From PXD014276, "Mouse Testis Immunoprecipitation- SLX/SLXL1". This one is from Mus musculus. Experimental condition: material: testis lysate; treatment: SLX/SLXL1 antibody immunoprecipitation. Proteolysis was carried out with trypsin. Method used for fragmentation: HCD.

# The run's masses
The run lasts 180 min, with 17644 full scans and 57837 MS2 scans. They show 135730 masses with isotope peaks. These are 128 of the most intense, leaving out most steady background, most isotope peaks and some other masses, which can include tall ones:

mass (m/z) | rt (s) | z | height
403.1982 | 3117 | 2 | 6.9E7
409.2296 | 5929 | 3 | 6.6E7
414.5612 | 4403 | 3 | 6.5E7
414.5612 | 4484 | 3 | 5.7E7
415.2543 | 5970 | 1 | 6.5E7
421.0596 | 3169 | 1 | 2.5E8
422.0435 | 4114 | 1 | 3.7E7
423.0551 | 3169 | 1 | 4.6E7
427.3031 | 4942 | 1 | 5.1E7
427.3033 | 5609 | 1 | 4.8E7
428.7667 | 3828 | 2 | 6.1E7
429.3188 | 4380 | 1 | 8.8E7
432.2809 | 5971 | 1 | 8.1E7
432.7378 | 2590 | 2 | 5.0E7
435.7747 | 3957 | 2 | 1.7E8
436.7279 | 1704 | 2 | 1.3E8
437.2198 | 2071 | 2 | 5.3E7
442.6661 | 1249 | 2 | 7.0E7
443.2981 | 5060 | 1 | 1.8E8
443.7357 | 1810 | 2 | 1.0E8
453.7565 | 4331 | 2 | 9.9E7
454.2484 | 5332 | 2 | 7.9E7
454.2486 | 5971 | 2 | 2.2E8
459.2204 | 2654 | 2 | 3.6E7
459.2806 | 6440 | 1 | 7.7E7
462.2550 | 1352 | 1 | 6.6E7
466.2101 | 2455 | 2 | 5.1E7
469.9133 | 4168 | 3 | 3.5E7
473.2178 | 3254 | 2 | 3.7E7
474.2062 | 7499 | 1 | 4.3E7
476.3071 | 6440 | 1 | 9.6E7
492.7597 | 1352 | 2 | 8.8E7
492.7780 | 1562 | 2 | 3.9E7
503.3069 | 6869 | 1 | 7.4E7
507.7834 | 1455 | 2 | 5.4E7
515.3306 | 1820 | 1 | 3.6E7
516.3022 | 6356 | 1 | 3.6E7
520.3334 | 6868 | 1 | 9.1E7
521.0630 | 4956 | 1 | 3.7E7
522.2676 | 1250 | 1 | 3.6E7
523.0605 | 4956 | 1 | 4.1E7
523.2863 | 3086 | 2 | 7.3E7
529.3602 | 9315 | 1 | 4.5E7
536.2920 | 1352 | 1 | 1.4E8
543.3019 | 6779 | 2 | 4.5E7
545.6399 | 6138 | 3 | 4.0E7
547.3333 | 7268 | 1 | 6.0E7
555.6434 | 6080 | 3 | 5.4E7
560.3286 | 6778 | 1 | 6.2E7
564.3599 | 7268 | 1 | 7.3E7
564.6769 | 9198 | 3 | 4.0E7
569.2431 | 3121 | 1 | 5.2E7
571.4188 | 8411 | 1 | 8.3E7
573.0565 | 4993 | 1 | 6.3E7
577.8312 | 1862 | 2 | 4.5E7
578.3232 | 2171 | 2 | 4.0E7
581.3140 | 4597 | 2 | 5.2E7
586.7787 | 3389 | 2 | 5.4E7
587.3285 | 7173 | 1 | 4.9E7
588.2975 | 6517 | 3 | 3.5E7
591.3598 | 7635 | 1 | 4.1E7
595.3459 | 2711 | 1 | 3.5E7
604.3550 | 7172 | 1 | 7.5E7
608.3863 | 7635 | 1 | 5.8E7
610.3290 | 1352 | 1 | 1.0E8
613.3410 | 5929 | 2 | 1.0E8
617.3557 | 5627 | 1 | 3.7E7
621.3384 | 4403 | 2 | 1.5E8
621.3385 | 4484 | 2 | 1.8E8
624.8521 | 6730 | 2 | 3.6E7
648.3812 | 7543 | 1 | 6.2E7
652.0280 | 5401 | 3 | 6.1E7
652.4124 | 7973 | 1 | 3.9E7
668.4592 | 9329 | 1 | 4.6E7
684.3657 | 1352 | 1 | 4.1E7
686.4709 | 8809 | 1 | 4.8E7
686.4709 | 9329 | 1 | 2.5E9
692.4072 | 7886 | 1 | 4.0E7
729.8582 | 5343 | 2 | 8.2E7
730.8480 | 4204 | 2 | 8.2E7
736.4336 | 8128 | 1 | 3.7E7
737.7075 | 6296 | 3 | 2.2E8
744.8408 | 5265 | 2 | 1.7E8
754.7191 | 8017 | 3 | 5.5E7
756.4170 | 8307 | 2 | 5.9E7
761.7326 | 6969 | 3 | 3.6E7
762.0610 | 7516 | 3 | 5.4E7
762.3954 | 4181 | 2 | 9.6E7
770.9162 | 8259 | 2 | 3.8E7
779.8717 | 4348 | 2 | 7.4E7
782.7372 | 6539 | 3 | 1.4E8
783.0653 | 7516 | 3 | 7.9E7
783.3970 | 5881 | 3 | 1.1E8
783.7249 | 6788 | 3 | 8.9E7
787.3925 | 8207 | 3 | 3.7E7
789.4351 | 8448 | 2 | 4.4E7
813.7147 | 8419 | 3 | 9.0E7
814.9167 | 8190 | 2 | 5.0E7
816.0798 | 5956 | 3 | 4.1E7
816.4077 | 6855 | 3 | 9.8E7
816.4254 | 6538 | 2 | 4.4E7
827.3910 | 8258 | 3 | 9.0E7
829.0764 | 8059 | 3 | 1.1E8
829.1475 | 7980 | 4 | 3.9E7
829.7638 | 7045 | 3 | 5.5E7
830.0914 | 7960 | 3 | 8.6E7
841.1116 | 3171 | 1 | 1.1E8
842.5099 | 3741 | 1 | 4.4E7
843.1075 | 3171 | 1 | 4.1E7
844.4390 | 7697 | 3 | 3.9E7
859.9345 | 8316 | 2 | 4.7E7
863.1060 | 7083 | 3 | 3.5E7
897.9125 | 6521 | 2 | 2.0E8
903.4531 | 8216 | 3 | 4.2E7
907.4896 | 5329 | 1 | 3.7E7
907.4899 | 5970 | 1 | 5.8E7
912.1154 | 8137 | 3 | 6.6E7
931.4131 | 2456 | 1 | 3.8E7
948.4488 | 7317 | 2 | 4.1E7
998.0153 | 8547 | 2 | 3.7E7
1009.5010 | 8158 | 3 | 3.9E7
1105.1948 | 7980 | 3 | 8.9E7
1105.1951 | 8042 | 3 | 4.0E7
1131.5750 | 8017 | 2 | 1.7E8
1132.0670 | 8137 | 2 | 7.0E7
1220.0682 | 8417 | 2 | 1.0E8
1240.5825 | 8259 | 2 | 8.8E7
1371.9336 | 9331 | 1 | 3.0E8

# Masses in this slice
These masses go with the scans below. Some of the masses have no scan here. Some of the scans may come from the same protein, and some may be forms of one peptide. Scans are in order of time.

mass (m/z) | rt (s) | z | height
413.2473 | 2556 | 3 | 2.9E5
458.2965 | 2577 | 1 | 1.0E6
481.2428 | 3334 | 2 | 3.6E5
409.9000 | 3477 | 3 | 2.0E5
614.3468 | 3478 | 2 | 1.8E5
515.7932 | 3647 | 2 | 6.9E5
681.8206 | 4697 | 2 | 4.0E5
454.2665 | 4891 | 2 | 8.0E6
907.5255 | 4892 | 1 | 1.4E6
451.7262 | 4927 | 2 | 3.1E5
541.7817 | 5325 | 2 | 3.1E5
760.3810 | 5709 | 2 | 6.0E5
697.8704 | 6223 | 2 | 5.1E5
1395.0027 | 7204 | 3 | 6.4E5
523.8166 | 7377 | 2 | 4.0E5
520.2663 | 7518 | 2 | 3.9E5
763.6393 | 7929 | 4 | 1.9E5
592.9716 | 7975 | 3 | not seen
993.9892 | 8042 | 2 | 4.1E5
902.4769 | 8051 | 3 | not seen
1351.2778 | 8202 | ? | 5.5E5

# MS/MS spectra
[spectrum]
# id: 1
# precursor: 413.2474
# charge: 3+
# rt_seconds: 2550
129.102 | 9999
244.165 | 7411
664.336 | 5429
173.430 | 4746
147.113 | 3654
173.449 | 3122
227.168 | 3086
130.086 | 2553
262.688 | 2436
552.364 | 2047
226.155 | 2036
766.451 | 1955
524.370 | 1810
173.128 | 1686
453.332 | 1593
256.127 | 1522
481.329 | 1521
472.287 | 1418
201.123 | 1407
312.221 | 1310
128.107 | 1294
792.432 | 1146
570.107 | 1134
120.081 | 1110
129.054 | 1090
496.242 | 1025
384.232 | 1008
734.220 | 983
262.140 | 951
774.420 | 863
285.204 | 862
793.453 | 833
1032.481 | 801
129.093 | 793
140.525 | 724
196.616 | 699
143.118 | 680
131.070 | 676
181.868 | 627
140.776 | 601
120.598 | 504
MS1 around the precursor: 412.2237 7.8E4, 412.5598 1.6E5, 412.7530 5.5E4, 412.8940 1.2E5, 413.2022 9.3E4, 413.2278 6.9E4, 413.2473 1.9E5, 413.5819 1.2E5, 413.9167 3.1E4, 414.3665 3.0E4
Annotation: 129.102 y1-H2O, 130.086 y1-NH3, 147.113 y1, 226.155 y2-H2O, 244.165 y2, 285.204 b2, 453.332 a4, 481.329 b4, 524.370 a5, 552.364 b5, 766.451 b7
Peptide matches:
#1 RKPVAVDLDPK	0.99
Source protein: Dynein axonemal heavy chain 17 (Dnah17, Q69Z23)

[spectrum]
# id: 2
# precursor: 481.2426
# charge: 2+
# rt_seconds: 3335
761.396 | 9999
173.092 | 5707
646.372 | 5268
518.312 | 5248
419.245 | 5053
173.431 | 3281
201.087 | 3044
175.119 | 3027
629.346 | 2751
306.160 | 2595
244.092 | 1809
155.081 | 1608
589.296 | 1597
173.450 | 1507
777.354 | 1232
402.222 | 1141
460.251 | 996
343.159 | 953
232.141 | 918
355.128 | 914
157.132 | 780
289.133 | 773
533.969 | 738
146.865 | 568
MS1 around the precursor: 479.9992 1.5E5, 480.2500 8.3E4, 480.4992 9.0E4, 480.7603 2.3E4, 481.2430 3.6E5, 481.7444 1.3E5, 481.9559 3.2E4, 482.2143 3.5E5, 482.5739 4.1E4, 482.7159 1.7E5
Annotation: 173.092 a2, 175.119 y1, 201.087 b2, 244.092 DQ internal, 289.133 y2-NH3, 306.160 y2, 343.159 DQV internal, 402.222 y3-NH3, 419.245 y3, 518.312 y4, 629.346 y5-NH3, 646.372 y5, 761.396 y6
Peptide matches:
#1 AEDQVLMR	0.99
Source protein: Dynein axonemal heavy chain 17 (Dnah17, Q69Z23)

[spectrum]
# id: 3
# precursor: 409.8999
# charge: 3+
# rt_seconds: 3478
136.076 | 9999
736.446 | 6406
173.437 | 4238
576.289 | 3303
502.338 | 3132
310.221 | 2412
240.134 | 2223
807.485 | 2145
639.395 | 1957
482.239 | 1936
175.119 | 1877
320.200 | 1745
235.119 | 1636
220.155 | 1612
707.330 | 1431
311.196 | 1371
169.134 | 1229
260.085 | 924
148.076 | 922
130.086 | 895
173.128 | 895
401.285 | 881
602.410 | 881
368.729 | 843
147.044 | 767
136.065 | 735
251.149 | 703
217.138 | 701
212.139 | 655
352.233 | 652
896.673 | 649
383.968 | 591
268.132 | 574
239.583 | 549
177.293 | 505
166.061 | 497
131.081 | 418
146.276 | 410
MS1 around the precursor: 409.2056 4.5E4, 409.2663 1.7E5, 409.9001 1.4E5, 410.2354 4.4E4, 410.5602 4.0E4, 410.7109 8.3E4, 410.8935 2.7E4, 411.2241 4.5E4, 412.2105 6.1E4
Annotation: 136.076 immonium Y, 175.119 y1, 235.119 PH internal, 311.196 y5-H2O(2+), 320.200 y5(2+), 368.729 y6(2+), 401.285 y3, 502.338 y4, 639.395 y5, 736.446 y6, 807.485 y7
Peptide matches:
#1 YGTVAPHTLIR	0.99
Source protein: Dynein axonemal heavy chain 17 (Dnah17, Q69Z23)

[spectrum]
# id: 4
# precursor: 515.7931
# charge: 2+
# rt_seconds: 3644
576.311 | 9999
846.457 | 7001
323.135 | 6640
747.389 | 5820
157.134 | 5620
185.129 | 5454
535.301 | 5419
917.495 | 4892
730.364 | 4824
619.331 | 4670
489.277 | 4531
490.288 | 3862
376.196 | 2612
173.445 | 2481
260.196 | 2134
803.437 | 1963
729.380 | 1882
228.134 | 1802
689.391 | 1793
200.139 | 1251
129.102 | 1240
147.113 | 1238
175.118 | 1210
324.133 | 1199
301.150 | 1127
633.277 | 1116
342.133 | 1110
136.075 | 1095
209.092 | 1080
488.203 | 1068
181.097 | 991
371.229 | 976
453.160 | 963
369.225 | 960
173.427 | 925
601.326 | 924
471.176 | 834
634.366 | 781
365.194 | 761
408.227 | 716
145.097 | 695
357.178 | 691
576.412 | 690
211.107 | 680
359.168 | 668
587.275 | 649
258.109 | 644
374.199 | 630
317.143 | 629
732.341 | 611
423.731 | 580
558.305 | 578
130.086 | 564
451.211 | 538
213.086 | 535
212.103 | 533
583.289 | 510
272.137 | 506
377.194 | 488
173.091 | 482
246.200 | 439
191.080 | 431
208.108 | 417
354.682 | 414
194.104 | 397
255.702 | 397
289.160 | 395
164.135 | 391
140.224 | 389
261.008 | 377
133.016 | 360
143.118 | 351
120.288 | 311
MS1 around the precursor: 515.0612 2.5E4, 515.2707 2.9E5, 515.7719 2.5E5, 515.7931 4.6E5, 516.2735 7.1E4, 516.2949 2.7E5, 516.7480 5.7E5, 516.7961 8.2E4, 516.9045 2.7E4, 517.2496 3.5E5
Annotation: 129.102 y1-H2O, 130.086 y1-NH3, 147.113 y1, 157.134 a2, 185.129 b2, 200.139 VQ-CO internal, 228.134 VQ internal, 258.109 QE internal, 260.196 y2, 357.178 VQE internal, 365.194 y6-H2O(2+), 371.229 y3-H2O, 374.199 y6(2+), 423.731 y7(2+), 488.203 QETE internal, 490.288 y4, 619.331 y5, 729.380 y6-H2O, 730.364 y6-NH3, 747.389 y6, 846.457 y7, 917.495 y8
Peptide matches:
#1 LAVQETELK	0.99
Source protein: Dynein axonemal heavy chain 17 (Dnah17, Q69Z23)

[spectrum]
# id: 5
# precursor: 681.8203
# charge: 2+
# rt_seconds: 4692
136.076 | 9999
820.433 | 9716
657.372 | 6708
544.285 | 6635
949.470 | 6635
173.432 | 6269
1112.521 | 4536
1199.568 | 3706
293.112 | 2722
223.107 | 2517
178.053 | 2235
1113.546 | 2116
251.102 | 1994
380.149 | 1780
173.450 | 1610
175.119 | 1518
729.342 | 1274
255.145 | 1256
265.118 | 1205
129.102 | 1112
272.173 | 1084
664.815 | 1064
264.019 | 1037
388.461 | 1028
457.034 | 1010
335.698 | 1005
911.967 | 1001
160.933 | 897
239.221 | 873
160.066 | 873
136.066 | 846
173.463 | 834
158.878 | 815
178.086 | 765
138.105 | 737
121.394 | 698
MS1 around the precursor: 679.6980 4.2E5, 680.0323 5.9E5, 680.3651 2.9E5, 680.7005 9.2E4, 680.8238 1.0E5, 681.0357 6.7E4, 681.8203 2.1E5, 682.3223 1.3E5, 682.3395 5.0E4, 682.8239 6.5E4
Annotation: 136.076 immonium Y, 175.119 y1, 223.107 a2, 251.102 b2, 255.145 y2-NH3, 265.118 YE-CO internal, 272.173 y2, 293.112 YE internal, 544.285 y5, 657.372 y6, 820.433 y7, 949.470 y8, 1112.521 y9, 1199.568 y10
Peptide matches:
#1 YSYEYLGNTPR	0.99
Source protein: Dynein axonemal heavy chain 17 (Dnah17, Q69Z23)

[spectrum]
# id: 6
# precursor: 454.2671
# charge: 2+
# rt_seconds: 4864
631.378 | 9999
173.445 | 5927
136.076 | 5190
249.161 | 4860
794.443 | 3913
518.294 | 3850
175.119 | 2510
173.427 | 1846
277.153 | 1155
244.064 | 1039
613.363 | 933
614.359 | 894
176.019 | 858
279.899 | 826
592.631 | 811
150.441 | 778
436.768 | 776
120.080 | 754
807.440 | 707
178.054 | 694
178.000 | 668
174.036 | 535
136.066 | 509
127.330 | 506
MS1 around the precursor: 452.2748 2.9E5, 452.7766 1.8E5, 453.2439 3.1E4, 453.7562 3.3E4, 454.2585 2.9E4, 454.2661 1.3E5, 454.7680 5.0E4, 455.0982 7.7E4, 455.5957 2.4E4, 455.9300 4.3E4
Annotation: 136.076 immonium Y, 175.119 y1, 249.161 a2, 277.153 b2, 518.294 y4, 613.363 y5-H2O, 631.378 y5, 794.443 y6
Peptide matches:
#1 IYLTIER	0.98
Source protein: Dynein axonemal heavy chain 17 (Dnah17, Q69Z23)

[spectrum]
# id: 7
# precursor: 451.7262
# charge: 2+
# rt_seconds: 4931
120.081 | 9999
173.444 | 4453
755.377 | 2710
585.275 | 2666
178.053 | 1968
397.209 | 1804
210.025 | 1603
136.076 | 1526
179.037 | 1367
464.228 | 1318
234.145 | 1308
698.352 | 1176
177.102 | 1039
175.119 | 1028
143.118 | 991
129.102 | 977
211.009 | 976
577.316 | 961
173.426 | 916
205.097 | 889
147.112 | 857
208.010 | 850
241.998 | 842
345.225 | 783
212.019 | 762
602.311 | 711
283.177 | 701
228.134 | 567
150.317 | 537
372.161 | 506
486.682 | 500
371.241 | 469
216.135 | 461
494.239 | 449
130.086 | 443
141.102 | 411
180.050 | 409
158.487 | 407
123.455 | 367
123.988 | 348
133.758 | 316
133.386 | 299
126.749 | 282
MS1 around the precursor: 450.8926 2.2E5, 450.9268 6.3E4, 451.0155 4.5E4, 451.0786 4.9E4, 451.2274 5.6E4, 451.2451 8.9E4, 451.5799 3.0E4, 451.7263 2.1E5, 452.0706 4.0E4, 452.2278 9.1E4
Annotation: 120.081 immonium F, 129.102 y1-H2O, 130.086 y1-NH3, 136.076 immonium Y, 147.112 y1, 177.102 a2, 205.097 b2, 216.135 y2-H2O, 228.134 GLG internal, 234.145 y2, 397.209 y3, 585.275 y5, 698.352 y6, 755.377 y7
Peptide matches:
#1 FGLGMYSK	0.99
Source protein: Dynein axonemal heavy chain 17 (Dnah17, Q69Z23)

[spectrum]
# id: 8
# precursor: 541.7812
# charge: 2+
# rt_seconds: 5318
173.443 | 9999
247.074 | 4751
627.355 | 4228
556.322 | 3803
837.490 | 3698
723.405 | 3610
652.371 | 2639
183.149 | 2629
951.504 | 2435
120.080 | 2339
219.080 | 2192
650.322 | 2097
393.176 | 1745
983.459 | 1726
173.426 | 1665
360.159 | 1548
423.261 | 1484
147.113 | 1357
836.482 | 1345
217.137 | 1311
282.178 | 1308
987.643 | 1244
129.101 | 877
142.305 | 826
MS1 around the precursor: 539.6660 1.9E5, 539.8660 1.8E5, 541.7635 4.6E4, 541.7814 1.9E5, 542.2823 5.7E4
Annotation: 129.101 y1-H2O, 147.113 y1, 219.080 a2, 247.074 b2, 360.159 b3, 393.176 TQY internal, 423.261 y3, 652.371 y5, 723.405 y6, 836.482 y7, 951.504 y8
Peptide matches:
#1 MDLATQYIK	0.99
Source protein: Dynein axonemal heavy chain 17 (Dnah17, Q69Z23)

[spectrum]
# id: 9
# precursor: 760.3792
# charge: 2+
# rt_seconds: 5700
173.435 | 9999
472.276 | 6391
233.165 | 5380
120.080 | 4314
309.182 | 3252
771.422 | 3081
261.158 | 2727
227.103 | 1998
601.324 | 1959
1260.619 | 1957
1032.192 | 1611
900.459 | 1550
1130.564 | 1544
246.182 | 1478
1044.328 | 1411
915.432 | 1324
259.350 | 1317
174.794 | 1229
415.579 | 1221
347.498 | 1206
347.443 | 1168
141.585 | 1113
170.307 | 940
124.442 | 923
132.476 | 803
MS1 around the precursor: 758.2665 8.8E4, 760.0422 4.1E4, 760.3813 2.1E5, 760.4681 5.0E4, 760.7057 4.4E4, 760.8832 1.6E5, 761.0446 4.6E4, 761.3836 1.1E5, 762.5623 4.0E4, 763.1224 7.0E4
Annotation: 120.080 immonium F, 227.103 EP internal, 233.165 a2, 246.182 y2, 261.158 b2, 472.276 y4, 601.324 y5, 771.422 y7, 900.459 y8, 1130.564 y10
Peptide matches:
#1 FLEETEGIEPEVK	0.99
Source protein: Dynein axonemal heavy chain 17 (Dnah17, Q69Z23)

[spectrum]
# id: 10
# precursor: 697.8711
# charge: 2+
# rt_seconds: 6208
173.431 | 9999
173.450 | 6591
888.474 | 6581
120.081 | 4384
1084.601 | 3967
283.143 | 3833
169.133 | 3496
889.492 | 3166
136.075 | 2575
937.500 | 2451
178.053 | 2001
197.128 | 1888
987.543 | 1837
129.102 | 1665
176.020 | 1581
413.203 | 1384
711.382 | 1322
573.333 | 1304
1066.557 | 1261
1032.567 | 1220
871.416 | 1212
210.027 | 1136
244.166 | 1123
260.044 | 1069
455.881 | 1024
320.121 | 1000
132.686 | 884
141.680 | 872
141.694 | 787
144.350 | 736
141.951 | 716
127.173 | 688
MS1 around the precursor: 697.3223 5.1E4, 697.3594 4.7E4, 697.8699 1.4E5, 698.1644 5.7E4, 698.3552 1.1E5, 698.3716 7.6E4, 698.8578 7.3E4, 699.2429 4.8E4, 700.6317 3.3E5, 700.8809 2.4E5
Annotation: 120.081 immonium F, 129.102 y1-H2O, 136.075 immonium Y, 283.143 a2, 413.203 PVTD internal, 573.333 y5, 888.474 y8, 987.543 y9, 1084.601 y10
Peptide matches:
#1 YFPVTDVAQLNK	0.90
Source protein: Dynein axonemal heavy chain 17 (Dnah17, Q69Z23)

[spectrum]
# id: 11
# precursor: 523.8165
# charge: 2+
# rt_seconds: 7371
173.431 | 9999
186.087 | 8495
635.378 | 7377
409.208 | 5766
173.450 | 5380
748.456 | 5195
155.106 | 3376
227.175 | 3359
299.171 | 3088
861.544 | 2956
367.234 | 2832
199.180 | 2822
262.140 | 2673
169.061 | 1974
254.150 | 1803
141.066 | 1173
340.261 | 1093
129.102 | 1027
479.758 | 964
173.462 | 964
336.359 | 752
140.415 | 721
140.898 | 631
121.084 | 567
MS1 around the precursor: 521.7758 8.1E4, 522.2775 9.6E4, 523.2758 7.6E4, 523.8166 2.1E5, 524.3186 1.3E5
Annotation: 129.102 y1-H2O, 169.061 b2-NH3, 186.087 b2, 199.180 LI-CO internal, 227.175 LI internal, 262.140 y2, 299.171 b3, 340.261 LII internal, 409.208 y3, 635.378 y5, 748.456 y6, 861.544 y7
Peptide matches:
#1 ANLIILFDK	0.99
Source protein: Dynein axonemal heavy chain 17 (Dnah17, Q69Z23)

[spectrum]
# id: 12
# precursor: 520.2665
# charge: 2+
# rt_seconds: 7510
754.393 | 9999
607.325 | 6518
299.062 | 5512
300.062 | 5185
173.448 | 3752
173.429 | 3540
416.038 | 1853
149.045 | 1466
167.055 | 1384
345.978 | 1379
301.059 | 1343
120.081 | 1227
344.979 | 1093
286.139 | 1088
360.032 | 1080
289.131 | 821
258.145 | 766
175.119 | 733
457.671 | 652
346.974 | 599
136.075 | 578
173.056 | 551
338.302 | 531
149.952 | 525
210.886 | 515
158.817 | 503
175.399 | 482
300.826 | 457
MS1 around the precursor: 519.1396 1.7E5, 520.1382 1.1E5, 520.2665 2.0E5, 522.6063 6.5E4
Annotation: 120.081 immonium F, 173.056 b2, 175.119 y1, 258.145 a3, 286.139 b3, 289.131 y2-NH3, 607.325 y5, 754.393 y6
Peptide matches:
#1 DGLFSTIMR	0.98
Source protein: Dynein axonemal heavy chain 17 (Dnah17, Q69Z23)

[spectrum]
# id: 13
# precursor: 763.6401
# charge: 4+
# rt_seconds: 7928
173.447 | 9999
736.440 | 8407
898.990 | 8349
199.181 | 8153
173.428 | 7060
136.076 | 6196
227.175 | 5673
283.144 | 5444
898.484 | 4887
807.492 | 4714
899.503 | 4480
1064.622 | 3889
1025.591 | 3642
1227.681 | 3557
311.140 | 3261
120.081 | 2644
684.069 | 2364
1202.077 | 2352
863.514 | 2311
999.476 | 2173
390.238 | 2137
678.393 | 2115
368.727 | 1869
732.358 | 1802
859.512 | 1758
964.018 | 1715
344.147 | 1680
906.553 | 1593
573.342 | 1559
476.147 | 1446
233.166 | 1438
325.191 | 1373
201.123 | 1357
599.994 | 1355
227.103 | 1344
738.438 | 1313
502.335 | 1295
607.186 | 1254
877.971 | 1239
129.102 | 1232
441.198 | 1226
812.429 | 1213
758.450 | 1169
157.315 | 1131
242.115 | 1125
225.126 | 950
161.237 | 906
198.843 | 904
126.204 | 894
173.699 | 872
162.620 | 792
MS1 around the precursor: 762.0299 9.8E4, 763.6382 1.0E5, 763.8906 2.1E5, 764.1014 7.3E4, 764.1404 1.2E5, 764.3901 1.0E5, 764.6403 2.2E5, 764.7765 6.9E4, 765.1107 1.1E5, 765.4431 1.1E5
Against scan 3, the neutral mass is about 1823.85 Da heavier. The peaks in common include scan 3's y4, y6 and y6(2+).
Annotation: 120.081 immonium F, 136.076 immonium Y, 199.181 a2, 201.123 TV internal, 227.103 PE internal, 227.175 b2, 283.144 YF-CO internal, 311.140 YF internal, 344.147 IDD internal, 368.727 y6(2+), 390.238 b3, 441.198 PEVD internal, 476.147 DDMN internal, 502.335 y4, 678.393 y12(2+), 732.358 PEVDKY internal, 736.440 y6, 898.484 y16(2+), 898.990 y16(2+) 13C, 906.553 y8, 964.018 y17(2+), 1064.622 y10, 1227.681 y11
Peptide matches:
#1 LIYFIDDMNMPEVDKYGTVAPHTLIR	0.90
Source protein: Dynein axonemal heavy chain 17 (Dnah17, Q69Z23)

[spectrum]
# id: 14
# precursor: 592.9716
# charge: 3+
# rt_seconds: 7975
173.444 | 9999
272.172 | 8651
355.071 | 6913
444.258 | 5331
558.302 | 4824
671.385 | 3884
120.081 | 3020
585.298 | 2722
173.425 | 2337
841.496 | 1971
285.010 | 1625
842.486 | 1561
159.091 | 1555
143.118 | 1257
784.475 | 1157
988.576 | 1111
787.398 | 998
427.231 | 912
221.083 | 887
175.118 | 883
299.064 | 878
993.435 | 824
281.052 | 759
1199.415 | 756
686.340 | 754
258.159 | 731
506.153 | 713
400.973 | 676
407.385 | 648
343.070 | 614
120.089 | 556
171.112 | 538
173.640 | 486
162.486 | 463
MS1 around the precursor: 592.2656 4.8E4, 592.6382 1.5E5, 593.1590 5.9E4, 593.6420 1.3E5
Annotation: 120.081 immonium F, 143.118 a2, 171.112 b2, 175.118 y1, 258.159 y2-H2O, 427.231 y4-NH3, 444.258 y4, 506.153 TC(+57.02)DE internal, 558.302 y5, 671.385 y6, 784.475 y7, 841.496 y8, 988.576 y9, 993.435 b9
Peptide matches:
#1 AVTC(+57.02)DELFGIINPATR	0.99
Source protein: Dynein axonemal heavy chain 17 (Dnah17, Q69Z23)

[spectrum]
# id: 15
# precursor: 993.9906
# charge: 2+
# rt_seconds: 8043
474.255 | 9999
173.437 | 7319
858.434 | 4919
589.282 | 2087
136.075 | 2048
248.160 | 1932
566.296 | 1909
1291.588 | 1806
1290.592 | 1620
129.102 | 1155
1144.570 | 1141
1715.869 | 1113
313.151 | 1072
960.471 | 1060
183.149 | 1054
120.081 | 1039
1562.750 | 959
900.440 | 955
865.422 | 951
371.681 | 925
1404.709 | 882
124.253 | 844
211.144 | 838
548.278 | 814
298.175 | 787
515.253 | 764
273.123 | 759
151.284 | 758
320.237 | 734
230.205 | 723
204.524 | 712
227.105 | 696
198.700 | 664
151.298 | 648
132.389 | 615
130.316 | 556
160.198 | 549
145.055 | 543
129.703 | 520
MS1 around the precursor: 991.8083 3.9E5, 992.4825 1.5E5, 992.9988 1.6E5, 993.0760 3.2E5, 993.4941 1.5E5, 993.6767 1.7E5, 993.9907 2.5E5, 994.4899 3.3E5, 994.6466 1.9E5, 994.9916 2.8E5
Annotation: 120.081 immonium F, 129.102 y1-H2O, 136.075 immonium Y, 183.149 a2, 211.144 b2, 227.105 PE internal, 248.160 y2, 298.175 b3, 313.151 PSQ internal, 474.255 y4, 566.296 b6-H2O, 589.282 y5, 865.422 y7, 1290.592 y10, 1291.588 y10 13C
Peptide matches:
#1 LPSQGTIFDYYIDPETK	0.90
Source protein: Dynein axonemal heavy chain 17 (Dnah17, Q69Z23)

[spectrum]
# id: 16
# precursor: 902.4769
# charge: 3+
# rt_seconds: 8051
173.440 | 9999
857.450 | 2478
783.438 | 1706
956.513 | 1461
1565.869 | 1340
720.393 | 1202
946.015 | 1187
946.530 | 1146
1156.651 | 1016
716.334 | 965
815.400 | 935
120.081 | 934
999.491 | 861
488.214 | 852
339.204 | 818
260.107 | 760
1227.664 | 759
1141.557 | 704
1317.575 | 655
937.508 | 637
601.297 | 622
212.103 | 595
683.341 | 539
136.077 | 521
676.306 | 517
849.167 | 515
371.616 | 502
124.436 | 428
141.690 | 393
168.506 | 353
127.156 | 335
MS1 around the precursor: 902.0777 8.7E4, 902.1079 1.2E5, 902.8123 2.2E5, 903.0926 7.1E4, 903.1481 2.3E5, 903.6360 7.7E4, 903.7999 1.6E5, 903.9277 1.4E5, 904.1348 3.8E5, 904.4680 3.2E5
Annotation: 120.081 immonium F, 339.204 PLQ internal, 488.214 PNFE internal, 601.297 PNFEL internal, 683.341 b6-NH3, 720.393 y6, 783.438 y14(2+), 815.400 b7, 857.450 y7, 937.508 y17-NH3(2+), 946.015 y17(2+), 956.513 y8, 1156.651 y10, 1227.664 y11, 1565.869 y14
Peptide matches:
#1 VPNFELDPDIPLQASLVHTTETIR	0.90
Source protein: Dynein axonemal heavy chain 17 (Dnah17, Q69Z23)

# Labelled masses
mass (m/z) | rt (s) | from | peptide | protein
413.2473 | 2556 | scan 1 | RKPVAVDLDPK | Dnah17
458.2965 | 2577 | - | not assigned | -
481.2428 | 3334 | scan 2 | AEDQVLMR | Dnah17
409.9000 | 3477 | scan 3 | YGTVAPHTLIR | Dnah17
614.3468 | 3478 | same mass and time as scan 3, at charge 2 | YGTVAPHTLIR | Dnah17
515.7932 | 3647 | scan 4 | LAVQETELK | Dnah17
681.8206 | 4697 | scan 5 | YSYEYLGNTPR | Dnah17
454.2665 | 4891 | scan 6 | IYLTIER | Dnah17
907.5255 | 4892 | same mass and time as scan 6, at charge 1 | IYLTIER | Dnah17
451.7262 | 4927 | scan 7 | FGLGMYSK | Dnah17
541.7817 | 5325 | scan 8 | MDLATQYIK | Dnah17
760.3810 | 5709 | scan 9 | FLEETEGIEPEVK | Dnah17
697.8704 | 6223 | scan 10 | YFPVTDVAQLNK | Dnah17
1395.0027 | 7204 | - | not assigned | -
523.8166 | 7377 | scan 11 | ANLIILFDK | Dnah17
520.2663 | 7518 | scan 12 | DGLFSTIMR | Dnah17
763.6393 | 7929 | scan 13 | LIYFIDDMNMPEVDKYGTVAPHTLIR | Dnah17
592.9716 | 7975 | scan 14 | AVTC(+57.02)DELFGIINPATR | Dnah17
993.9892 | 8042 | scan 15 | LPSQGTIFDYYIDPETK | Dnah17
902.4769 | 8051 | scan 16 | VPNFELDPDIPLQASLVHTTETIR | Dnah17
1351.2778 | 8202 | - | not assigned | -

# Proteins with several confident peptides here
- Scans 1, 2, 3, 4, 5, 6, 7, 8, 9, 10, 11, 12, 13, 14, 15 and 16: 16 peptides of Dynein axonemal heavy chain 17 (Dnah17, Q69Z23). These scans cover residues 1622-1629, 1793-1803, 2026-2033, 2134-2160, 2164-2172, 2273-2281, 2372-2388, 2397-2420, 2501-2526, 2728-2739, 2822-2830, 2956-2968, 2988-2994 and 3050-3058 of its 4481 residues.